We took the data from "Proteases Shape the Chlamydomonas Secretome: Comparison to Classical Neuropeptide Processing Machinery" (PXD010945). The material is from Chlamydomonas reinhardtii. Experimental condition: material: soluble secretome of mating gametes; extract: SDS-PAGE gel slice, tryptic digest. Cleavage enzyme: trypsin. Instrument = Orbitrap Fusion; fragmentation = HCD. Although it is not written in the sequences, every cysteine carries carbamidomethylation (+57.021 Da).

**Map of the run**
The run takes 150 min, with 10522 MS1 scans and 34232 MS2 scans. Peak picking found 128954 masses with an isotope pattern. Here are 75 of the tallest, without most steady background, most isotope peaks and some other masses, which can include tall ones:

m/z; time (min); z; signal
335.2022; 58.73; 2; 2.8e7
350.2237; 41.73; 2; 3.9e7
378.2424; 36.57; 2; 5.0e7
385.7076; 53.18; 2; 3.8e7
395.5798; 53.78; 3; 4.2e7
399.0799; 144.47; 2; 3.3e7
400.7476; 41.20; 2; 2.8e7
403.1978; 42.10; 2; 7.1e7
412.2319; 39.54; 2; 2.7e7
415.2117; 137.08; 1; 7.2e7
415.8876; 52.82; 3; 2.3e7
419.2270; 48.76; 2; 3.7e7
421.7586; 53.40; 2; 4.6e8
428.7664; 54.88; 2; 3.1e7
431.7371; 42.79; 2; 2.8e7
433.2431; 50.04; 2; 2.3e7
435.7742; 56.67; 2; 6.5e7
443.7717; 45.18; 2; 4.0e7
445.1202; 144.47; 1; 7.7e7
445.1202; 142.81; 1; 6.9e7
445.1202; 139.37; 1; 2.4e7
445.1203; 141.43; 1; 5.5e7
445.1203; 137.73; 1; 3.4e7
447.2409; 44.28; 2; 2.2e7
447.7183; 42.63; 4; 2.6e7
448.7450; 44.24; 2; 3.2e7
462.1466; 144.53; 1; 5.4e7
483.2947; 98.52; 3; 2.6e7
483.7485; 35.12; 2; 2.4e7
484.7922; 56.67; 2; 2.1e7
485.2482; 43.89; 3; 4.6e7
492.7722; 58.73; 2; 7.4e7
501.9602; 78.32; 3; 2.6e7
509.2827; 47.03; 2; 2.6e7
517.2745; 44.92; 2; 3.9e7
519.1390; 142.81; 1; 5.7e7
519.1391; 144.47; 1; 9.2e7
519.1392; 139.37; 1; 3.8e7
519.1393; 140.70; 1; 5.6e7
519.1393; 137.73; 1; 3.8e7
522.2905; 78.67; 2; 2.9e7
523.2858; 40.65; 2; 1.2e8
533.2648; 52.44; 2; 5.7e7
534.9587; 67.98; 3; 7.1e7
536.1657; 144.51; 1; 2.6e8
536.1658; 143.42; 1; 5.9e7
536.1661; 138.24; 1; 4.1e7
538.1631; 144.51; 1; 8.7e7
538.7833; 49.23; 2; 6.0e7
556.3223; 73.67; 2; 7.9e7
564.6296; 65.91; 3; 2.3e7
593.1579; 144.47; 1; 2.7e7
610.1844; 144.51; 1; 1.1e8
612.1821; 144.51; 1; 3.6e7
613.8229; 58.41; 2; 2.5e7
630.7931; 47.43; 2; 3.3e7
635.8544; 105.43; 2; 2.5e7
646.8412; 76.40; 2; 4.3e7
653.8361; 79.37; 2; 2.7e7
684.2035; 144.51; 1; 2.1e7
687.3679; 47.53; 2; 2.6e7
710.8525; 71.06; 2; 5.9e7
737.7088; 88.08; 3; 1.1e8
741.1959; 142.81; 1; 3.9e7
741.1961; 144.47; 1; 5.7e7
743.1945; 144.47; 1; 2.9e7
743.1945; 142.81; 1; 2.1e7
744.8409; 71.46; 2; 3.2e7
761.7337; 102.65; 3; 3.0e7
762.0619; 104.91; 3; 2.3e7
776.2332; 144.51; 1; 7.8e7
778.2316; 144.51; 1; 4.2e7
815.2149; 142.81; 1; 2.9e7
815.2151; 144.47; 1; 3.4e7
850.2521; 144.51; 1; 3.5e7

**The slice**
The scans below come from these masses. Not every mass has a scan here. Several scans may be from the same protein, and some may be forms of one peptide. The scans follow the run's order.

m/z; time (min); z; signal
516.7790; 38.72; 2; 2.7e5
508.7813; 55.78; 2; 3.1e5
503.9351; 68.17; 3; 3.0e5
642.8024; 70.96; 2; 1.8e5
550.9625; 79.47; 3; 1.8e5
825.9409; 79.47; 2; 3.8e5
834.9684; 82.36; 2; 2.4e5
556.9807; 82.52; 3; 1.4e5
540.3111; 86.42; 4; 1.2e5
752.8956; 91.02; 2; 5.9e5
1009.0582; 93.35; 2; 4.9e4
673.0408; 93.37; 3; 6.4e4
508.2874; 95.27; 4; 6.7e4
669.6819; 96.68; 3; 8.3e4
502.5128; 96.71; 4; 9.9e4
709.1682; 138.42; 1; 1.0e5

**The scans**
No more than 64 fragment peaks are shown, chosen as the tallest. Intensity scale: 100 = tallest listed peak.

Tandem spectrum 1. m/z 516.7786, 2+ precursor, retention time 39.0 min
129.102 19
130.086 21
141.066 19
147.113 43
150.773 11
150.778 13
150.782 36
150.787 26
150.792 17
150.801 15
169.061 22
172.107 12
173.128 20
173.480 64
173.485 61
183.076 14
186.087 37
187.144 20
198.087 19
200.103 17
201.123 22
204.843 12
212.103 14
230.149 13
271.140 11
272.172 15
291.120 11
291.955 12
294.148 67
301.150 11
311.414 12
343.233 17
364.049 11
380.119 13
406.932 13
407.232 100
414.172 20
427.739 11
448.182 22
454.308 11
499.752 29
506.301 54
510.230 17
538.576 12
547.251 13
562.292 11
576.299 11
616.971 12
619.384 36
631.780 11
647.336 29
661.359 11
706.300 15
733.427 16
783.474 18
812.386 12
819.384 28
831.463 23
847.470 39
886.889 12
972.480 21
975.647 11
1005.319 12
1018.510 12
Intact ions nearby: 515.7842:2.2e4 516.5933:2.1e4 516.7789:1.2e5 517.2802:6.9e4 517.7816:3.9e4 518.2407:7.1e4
Possible peptides:
* ANNNLVIM(+15.99)K (0.99)
From: diaminopimelate decarboxylase (CHLRE_01g050100v5, A8HNC0)
Assignments: 129.102 y1-H2O; 130.086 y1-NH3; 147.113 y1; 169.061 b2-NH3; 186.087 b2; 230.149 y2-CH4SO; 294.148 y2; 343.233 y3-CH4SO; 407.232 y3; 414.172 b4; 506.301 y4; 510.230 b5-NH3; 619.384 y5; 733.427 y6; 783.474 y7-CH4SO; 847.470 y7

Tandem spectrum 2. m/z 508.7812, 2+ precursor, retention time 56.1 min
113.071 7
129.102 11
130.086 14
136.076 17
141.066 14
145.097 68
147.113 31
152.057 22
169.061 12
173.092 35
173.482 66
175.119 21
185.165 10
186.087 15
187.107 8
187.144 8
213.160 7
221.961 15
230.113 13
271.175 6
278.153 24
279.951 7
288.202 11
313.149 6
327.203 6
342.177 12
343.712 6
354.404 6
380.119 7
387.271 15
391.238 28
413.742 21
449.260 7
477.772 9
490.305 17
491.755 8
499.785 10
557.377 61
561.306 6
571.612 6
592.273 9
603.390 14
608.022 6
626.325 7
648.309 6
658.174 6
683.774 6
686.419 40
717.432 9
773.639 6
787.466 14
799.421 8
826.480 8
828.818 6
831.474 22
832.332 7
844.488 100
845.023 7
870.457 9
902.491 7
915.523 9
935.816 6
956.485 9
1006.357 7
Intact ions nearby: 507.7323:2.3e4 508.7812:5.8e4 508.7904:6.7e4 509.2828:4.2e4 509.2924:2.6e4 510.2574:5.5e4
Against scan 1, the neutral mass is about 15.99 Da lighter. Recurring here: that scan's b2 and y1. Moved by the same mass: that scan's y2 to 278.153, y3 to 391.238, y4 to 490.305, y5 to 603.390, y6 to 717.432.
Possible peptides:
* ANNNLVIMK (0.99)
From: diaminopimelate decarboxylase (CHLRE_01g050100v5, A8HNC0)
Assignments: 129.102 y1-H2O; 130.086 y1-NH3; 147.113 y1; 169.061 b2-NH3; 186.087 b2; 278.153 y2; 327.203 internal NLV; 342.177 internal NNL; 391.238 y3; 490.305 y4; 603.390 y5; 626.325 b6; 717.432 y6; 831.474 y7; 870.457 b8

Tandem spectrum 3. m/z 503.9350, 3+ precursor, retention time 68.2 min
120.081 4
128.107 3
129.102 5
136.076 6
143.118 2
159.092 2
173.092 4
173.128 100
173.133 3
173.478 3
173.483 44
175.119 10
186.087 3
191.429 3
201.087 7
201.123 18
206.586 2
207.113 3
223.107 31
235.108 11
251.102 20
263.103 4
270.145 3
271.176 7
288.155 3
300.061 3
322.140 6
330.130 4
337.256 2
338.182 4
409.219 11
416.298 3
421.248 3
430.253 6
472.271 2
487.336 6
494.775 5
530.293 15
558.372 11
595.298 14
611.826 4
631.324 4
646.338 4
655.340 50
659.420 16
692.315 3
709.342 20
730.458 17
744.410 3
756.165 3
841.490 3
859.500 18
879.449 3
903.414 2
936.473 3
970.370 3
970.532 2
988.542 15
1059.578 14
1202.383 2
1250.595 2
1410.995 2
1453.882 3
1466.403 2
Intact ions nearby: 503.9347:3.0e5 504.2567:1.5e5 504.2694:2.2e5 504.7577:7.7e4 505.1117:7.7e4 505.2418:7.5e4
Possible peptides:
* TVSYAEEATAALKR (0.99)
From: Uncharacterized protein (CHLRE_12g522800v5, A0A2K3D465)
Assignments: 136.076 immonium Y; 173.092 internal AT; 173.128 a2; 175.119 y1; 201.087 internal AE; 201.123 b2; 207.113 internal YA-CO; 223.107 internal SY-CO; 235.108 internal YA; 251.102 internal SY; 270.145 b3-H2O; 271.176 y5-NH3^2; 288.155 b3; 322.140 internal SYA; 330.130 internal AEE; 416.298 y3; 421.248 y8-H2O^2; 430.253 y8^2; 487.336 y4; 494.775 y9^2; 530.293 y10^2; 558.372 y5; 611.826 y11^2; 646.338 y12-H2O^2; 655.340 y12^2; 659.420 y6; 730.458 y7; 841.490 y8-H2O; 859.500 y8; 970.532 y9-H2O; 988.542 y9; 1059.578 y10
Another precursor seems to contribute: AGGLNWAYR (2+, m/z 504.26): 186.087 b3; 338.182 y2; 409.219 y3; 595.298 y4; 709.342 y5; 879.449 y7; 936.473 y8

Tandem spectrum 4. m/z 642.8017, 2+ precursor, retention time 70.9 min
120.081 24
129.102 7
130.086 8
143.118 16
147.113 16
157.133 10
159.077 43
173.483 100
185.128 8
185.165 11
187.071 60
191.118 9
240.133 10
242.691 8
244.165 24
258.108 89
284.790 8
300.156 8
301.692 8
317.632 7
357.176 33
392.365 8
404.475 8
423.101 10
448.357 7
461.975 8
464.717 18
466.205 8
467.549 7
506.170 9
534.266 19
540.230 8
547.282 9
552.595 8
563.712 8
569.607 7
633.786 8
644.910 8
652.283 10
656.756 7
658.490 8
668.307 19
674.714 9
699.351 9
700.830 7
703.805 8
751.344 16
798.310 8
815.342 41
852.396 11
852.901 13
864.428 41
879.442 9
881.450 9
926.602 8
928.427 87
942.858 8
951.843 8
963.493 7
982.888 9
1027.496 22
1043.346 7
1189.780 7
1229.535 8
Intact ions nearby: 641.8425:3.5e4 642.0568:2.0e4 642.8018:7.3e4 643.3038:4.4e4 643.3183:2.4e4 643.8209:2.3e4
Possible peptides:
* DAAVIM(+15.99)CDFVK (0.99)
From: diaminopimelate decarboxylase (CHLRE_01g050100v5, A8HNC0)
Assignments: 120.081 immonium F; 129.102 y1-H2O; 130.086 y1-NH3; 147.113 y1; 159.077 a2; 187.071 b2; 258.108 b3; 357.176 b4; 423.101 internal M(+15.99)CD; 464.717 y7^2; 668.307 y5; 751.344 y6-CH4SO; 798.310 y6-NH3; 815.342 y6; 864.428 y7-CH4SO; 928.427 y7; 963.493 y8-CH4SO; 1027.496 y8

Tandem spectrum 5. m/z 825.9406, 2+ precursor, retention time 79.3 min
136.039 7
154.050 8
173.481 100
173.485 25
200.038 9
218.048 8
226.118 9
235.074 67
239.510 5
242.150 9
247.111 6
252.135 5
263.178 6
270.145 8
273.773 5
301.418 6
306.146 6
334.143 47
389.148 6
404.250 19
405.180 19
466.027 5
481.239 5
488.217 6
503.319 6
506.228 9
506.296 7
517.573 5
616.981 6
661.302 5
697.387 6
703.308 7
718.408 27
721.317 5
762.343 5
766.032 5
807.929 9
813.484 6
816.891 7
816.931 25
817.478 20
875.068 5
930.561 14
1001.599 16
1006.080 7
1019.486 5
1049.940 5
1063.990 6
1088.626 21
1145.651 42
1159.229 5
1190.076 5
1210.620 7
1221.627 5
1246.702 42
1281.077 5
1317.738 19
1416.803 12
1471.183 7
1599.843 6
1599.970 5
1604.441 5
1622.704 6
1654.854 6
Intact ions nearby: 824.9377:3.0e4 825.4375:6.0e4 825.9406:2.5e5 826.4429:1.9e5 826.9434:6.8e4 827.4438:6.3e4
Possible peptides:
* SM(+15.99)VATGSALVNTVTGVK (0.99)
From: diaminopimelate decarboxylase (CHLRE_01g050100v5, A8HNC0)
Assignments: 235.074 b2; 247.111 internal M(+15.99)V; 270.145 b3-CH4SO; 306.146 a3; 334.143 b3; 404.250 y4; 405.180 b4; 488.217 b5-H2O; 503.319 y5; 506.228 b5; 703.308 b8-H2O; 718.408 y7; 721.317 b8; 816.931 precursor-H2O^2; 817.478 y8; 930.561 y9; 1001.599 y10; 1088.626 y11; 1145.651 y12; 1246.702 y13; 1317.738 y14; 1416.803 y15

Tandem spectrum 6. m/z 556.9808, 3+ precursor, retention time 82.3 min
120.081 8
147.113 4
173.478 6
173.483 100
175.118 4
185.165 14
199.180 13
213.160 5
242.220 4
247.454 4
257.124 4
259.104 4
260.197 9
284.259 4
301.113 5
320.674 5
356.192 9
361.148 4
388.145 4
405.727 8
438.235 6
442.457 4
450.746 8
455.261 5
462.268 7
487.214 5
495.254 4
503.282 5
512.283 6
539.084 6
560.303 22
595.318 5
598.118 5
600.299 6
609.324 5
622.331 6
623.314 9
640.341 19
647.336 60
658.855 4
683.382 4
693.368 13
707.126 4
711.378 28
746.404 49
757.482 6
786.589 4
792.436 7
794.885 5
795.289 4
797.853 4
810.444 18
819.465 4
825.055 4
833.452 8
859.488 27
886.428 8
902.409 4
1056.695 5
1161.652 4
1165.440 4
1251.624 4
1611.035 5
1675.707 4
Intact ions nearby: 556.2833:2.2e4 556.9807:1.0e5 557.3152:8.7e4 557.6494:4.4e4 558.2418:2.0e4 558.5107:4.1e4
Possible peptides:
* QLAAAGAGAVLVSGNELK (0.99)
From: diaminopimelate decarboxylase (CHLRE_01g050100v5, A8HNC0)
Assignments: 147.113 y1; 185.165 internal VL-CO; 213.160 internal VL; 257.124 internal AGAG; 259.104 internal SGN; 260.197 y2; 301.113 internal GNE; 388.145 internal SGNE; 438.235 b5-NH3; 455.261 b5; 495.254 b6-NH3; 503.282 y4; 512.283 b6; 560.303 y5; 622.331 b8-H2O; 623.314 b8-NH3; 640.341 b8; 647.336 y6; 683.382 a9; 693.368 b9-H2O; 711.378 b9; 746.404 y7; 792.436 b10-H2O; 810.444 b10; 859.488 y8

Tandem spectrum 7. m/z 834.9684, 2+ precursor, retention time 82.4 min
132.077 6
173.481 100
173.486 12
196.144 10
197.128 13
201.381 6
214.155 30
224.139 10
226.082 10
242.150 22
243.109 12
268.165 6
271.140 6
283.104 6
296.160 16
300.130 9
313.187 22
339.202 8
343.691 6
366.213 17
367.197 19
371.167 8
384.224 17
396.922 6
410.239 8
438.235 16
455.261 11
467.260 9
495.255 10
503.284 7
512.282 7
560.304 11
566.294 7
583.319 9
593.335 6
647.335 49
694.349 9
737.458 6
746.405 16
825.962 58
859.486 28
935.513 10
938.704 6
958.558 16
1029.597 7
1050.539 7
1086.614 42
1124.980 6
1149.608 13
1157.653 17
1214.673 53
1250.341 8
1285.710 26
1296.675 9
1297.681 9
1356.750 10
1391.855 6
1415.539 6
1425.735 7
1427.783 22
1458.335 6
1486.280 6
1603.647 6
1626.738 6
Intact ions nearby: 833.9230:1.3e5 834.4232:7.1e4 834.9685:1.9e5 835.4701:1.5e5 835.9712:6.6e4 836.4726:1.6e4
The same neutral mass as scan 6, in a different charge state and at about the same time. The peaks in common include scan 6's b5, b6, y4, y5, y6, y7 and y8.
Possible peptides:
* QLAAAGAGAVLVSGNELK (0.99)
From: diaminopimelate decarboxylase (CHLRE_01g050100v5, A8HNC0)
Assignments: 214.155 a2; 224.139 b2-H2O; 242.150 b2; 271.140 internal AAAG; 296.160 b3-NH3; 313.187 b3; 366.213 b4-H2O; 367.197 b4-NH3; 384.224 b4; 438.235 b5-NH3; 455.261 b5; 495.255 b6-NH3; 503.284 y4; 512.282 b6; 560.304 y5; 566.294 b7-NH3; 583.319 b7; 647.335 y6; 694.349 b9-NH3; 746.405 y7; 825.962 precursor-H2O^2; 859.486 y8; 958.558 y9; 1029.597 y10; 1086.614 y11; 1157.653 y12; 1214.673 y13; 1285.710 y14; 1356.750 y15; 1427.783 y16

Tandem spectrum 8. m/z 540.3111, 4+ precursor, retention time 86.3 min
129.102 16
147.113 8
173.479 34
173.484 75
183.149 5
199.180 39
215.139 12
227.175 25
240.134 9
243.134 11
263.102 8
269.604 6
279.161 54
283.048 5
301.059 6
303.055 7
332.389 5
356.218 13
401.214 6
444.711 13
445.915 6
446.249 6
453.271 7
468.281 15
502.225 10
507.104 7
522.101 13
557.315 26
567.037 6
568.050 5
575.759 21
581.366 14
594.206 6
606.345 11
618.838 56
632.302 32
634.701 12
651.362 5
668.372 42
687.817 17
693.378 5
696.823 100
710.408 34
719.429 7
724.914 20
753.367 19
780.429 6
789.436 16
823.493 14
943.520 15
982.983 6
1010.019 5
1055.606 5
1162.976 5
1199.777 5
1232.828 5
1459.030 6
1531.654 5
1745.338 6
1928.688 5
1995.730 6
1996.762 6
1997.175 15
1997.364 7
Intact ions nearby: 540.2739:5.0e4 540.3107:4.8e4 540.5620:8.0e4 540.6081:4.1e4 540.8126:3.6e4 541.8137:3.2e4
Possible peptides:
* KEPLLELVGVHSHLGSTITK (0.90)
From: diaminopimelate decarboxylase (CHLRE_01g050100v5, A8HNC0)
Assignments: 129.102 y1-H2O; 147.113 y1; 240.134 b2-H2O; 356.218 internal LLE; 445.915 y13^3; 446.249 y13^3 iso1; 453.271 b8-NH3^2; 468.281 b4; 581.366 b5; 606.345 y6; 618.838 y12^2; 668.372 y13^2; 693.378 b6-NH3; 710.408 b6; 719.429 y7; 724.914 y14^2; 780.429 y15-H2O^2; 789.436 y15^2; 823.493 b7; 943.520 y9

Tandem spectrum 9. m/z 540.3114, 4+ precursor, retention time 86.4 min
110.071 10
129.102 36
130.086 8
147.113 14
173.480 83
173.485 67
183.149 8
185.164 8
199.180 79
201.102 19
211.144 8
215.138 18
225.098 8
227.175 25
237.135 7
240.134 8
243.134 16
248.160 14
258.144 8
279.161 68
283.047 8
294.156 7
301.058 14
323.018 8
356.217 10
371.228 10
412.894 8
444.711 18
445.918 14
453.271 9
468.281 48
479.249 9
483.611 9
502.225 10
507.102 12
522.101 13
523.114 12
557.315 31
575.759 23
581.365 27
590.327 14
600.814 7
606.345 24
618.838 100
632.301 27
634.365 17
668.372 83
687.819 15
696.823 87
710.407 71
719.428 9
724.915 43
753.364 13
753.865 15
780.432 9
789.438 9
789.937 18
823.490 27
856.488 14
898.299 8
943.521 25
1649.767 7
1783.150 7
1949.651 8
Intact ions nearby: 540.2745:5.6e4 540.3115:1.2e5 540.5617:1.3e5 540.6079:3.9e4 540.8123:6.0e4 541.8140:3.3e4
The same precursor as scan 8 and at about the same time. Recurring here: that scan's y6, y7, y9, y12^2, y13^2, y13^3, y14^2 and y15^2.
Possible peptides:
* KEPLLELVGVHSHLGSTITK (0.99)
From: diaminopimelate decarboxylase (CHLRE_01g050100v5, A8HNC0)
Assignments: 110.071 immonium H; 129.102 y1-H2O; 130.086 y1-NH3; 147.113 y1; 183.149 internal PL-CO; 199.180 internal LL-CO; 211.144 internal PL; 215.138 internal TI; 225.098 internal HS; 227.175 internal LL; 237.135 internal VH; 240.134 b2-H2O; 243.134 internal LE; 248.160 y2; 258.144 b2; 294.156 internal GVH; 356.217 internal LLE; 412.894 y12^3; 445.918 y13^3; 453.271 b8-NH3^2; 468.281 b4; 483.611 y14^3; 581.365 b5; 590.327 y11^2; 606.345 y6; 618.838 y12^2; 634.365 y18^3; 668.372 y13^2; 710.407 b6; 719.428 y7; 724.915 y14^2; 780.432 y15-H2O^2; 789.438 y15^2; 823.490 b7; 856.488 y8; 943.521 y9

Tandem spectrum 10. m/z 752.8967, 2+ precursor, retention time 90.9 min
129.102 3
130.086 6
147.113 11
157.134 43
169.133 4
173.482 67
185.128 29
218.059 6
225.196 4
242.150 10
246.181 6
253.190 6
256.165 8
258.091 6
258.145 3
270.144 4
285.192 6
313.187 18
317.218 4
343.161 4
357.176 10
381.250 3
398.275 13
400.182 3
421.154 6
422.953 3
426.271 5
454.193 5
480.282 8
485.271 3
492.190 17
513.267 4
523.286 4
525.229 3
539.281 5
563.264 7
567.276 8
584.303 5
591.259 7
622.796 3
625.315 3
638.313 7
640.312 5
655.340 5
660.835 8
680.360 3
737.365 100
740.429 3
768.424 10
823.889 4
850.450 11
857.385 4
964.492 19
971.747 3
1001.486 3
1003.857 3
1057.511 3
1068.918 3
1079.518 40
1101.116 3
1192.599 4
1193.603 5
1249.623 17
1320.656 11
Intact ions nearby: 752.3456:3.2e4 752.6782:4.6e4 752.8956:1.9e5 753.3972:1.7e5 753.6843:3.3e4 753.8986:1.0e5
Possible peptides:
* ALAGLDNLPCYAVK (0.99)
From: diaminopimelate decarboxylase (CHLRE_01g050100v5, A8HNC0)
Assignments: 129.102 y1-H2O; 130.086 y1-NH3; 147.113 y1; 157.134 a2; 185.128 b2; 242.150 internal LAG; 246.181 y2; 256.165 b3; 258.091 internal PC; 285.192 a4; 313.187 b4; 317.218 y3; 343.161 internal LDN; 357.176 internal AGLD; 398.275 a5; 400.182 internal GLDN; 421.154 internal PCY; 426.271 b5; 480.282 y4; 492.190 internal PCYA; 523.286 b6-H2O; 591.259 internal PCYAV; 625.315 y11^2; 638.313 b7-NH3; 640.312 y5; 655.340 b7; 660.835 y12^2; 737.365 y6; 740.429 a8; 768.424 b8; 850.450 y7; 964.492 y8; 1079.518 y9; 1192.599 y10; 1193.603 y10 iso1; 1249.623 y11; 1320.656 y12

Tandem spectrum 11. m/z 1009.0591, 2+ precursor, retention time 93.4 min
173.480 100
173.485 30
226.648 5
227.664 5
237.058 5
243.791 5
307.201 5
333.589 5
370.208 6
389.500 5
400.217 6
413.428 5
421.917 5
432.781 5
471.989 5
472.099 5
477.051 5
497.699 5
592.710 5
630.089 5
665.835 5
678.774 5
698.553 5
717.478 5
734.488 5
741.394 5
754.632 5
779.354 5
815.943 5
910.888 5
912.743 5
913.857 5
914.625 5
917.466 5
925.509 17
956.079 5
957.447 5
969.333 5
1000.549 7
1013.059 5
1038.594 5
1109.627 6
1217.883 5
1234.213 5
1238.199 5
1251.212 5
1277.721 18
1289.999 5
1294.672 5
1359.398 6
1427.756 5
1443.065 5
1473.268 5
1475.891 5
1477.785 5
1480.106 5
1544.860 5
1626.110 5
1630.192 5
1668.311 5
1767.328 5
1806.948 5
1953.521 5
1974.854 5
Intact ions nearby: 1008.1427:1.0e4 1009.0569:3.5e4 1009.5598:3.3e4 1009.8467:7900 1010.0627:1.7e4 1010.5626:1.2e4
Possible peptides:
* QLAGLGAEPAALPEAPASVVR (0.80)
* LQAGLGAEPAALPEAPASVVR (0.10)
From: Uncharacterized protein (CHLRE_12g522800v5, A0A2K3D465), if the peptide is right
Assignments (best match): 370.208 b4; 815.943 y17-NH3^2; 925.509 y9; 1000.549 precursor-NH3^2; 1038.594 y10; 1109.627 y11; 1277.721 y13

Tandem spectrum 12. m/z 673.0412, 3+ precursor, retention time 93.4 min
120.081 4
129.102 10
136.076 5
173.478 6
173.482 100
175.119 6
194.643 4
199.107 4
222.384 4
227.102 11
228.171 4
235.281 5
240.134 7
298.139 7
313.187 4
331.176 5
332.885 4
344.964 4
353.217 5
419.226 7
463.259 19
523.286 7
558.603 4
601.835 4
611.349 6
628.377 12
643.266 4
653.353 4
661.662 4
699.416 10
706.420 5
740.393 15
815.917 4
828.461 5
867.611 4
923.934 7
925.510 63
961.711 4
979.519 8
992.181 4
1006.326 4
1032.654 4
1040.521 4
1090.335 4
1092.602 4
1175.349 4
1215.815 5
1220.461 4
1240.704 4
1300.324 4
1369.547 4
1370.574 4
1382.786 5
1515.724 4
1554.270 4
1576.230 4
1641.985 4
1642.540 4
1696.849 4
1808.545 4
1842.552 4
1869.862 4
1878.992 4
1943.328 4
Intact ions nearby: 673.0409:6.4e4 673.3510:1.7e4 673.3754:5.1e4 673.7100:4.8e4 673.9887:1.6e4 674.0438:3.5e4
Possible peptides:
* QLAGLGAEPAALPEAPASVVR (0.90)
From: Uncharacterized protein (CHLRE_12g522800v5, A0A2K3D465)
Assignments: 175.119 y1; 240.134 internal PAA; 298.139 internal AEP; 313.187 b3; 353.217 internal PAAL; 463.259 y9^2; 523.286 b6-NH3; 611.349 b7; 628.377 y6; 699.416 y7; 740.393 b8; 828.461 y8; 925.510 y9; 979.519 b11; 1092.602 b12

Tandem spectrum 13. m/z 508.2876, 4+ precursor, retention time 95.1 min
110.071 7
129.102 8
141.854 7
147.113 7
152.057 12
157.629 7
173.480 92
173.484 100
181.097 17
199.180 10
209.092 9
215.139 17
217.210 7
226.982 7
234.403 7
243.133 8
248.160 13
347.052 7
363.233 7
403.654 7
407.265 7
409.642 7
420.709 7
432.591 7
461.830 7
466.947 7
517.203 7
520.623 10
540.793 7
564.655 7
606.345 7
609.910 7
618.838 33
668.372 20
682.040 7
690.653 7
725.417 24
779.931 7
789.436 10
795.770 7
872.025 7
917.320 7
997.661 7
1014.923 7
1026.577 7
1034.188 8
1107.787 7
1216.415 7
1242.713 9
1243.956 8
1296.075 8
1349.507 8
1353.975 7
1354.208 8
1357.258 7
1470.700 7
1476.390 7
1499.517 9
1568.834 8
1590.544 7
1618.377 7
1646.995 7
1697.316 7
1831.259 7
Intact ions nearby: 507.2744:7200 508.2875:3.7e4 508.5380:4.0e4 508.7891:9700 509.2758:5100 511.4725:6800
Against scan 8, the neutral mass is about 128.09 Da lighter. Shared peaks include scan 8's y1, y6, y12^2, y13^2 and y15^2.
Possible peptides:
* EPLLELVGVHSHLGSTITK (0.90)
From: diaminopimelate decarboxylase (CHLRE_01g050100v5, A8HNC0)
Assignments: 110.071 immonium H; 129.102 y1-H2O; 147.113 y1; 209.092 b2-H2O; 248.160 y2; 540.793 y10^2; 606.345 y6; 618.838 y12^2; 668.372 y13^2; 789.436 y15^2; 1568.834 b15

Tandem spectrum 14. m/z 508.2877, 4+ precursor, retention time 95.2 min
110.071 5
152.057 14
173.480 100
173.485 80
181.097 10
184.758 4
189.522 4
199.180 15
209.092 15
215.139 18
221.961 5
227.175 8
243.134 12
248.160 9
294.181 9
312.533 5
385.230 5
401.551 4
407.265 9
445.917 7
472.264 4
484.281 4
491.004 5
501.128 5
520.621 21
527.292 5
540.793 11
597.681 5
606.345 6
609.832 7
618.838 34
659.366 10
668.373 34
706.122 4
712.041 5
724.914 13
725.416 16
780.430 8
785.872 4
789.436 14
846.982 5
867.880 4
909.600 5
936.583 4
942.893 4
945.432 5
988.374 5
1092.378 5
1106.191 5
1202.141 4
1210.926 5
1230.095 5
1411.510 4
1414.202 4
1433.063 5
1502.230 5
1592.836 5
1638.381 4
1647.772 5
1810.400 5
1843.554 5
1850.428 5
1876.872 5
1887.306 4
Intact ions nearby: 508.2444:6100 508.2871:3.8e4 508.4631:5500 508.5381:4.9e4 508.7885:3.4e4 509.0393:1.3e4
The same precursor as scan 13 and at about the same time. Shared peaks include scan 13's y2, y6, y10^2, y12^2, y13^2 and y15^2.
Possible peptides:
* EPLLELVGVHSHLGSTITK (0.90)
From: diaminopimelate decarboxylase (CHLRE_01g050100v5, A8HNC0)
Assignments: 110.071 immonium H; 209.092 b2-H2O; 248.160 y2; 445.917 y13^3; 472.264 y9^2; 540.793 y10^2; 606.345 y6; 609.832 y12-H2O^2; 618.838 y12^2; 659.366 y13-H2O^2; 668.373 y13^2; 724.914 y14^2; 725.416 y14^2 iso1; 780.430 y15-H2O^2; 789.436 y15^2

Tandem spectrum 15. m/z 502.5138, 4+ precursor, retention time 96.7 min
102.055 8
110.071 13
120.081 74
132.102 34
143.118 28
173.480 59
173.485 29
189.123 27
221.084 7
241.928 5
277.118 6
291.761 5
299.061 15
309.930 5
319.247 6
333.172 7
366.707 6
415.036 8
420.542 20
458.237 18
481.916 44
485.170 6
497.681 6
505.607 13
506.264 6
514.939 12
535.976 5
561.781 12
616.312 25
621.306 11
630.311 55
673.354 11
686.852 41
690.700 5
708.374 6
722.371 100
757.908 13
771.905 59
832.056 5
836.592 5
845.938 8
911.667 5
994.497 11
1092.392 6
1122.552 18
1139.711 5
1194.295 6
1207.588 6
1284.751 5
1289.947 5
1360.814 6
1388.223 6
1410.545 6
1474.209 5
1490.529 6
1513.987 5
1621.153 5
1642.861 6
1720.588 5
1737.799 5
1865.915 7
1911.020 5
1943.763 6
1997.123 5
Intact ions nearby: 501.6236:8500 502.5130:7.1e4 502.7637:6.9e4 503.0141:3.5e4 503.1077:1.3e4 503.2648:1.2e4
Possible peptides:
* IRHEETLDQHLAVFEGL (0.99)
From: diaminopimelate decarboxylase (CHLRE_01g050100v5, A8HNC0)
Assignments: 102.055 immonium E; 110.071 immonium H; 120.081 immonium F; 132.102 y1; 189.123 y2; 277.118 internal FE; 333.172 b5^2; 420.542 b10^3; 458.237 b11^3; 481.916 b12^3; 514.939 b13^3; 561.781 b9^2; 621.306 b10-H2O^2; 630.311 b10^2; 686.852 b11^2; 722.371 b12^2; 771.905 b13^2; 994.497 b8; 1122.552 b9

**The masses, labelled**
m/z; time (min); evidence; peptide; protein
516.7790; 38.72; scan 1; ANNNLVIM(+15.99)K; diaminopimelate decarboxylase (A8HNC0)
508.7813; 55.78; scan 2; ANNNLVIMK; diaminopimelate decarboxylase (A8HNC0)
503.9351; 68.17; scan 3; TVSYAEEATAALKR; Uncharacterized protein (A0A2K3D465)
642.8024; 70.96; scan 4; DAAVIM(+15.99)CDFVK; diaminopimelate decarboxylase (A8HNC0)
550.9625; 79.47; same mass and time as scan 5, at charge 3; SM(+15.99)VATGSALVNTVTGVK; diaminopimelate decarboxylase (A8HNC0)
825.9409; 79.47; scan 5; SM(+15.99)VATGSALVNTVTGVK; diaminopimelate decarboxylase (A8HNC0)
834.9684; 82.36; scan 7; QLAAAGAGAVLVSGNELK; diaminopimelate decarboxylase (A8HNC0)
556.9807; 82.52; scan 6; QLAAAGAGAVLVSGNELK; diaminopimelate decarboxylase (A8HNC0)
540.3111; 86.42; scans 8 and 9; KEPLLELVGVHSHLGSTITK; diaminopimelate decarboxylase (A8HNC0)
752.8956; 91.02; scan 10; ALAGLDNLPCYAVK; diaminopimelate decarboxylase (A8HNC0)
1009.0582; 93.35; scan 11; QLAGLGAEPAALPEAPASVVR (uncertain); Uncharacterized protein (A0A2K3D465), if the peptide is right
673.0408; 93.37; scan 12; QLAGLGAEPAALPEAPASVVR; Uncharacterized protein (A0A2K3D465)
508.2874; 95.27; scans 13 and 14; EPLLELVGVHSHLGSTITK; diaminopimelate decarboxylase (A8HNC0)
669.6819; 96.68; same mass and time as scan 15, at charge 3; IRHEETLDQHLAVFEGL; diaminopimelate decarboxylase (A8HNC0)
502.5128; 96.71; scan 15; IRHEETLDQHLAVFEGL; diaminopimelate decarboxylase (A8HNC0)
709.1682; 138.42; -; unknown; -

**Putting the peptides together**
- Scans 1, 2, 4, 5, 6, 7, 8, 9, 10, 13, 14 and 15: 8 peptides of diaminopimelate decarboxylase (CHLRE_01g050100v5, A8HNC0). These scans cover residues 105-145, 244-263, 269-279, 336-352 and 457-473 of its 473 residues.
- Scans 3 and 12: 2 peptides of Uncharacterized protein (CHLRE_12g522800v5, A0A2K3D465). These scans cover residues 357-391 of its 451 residues. Scan 11 may belong here too.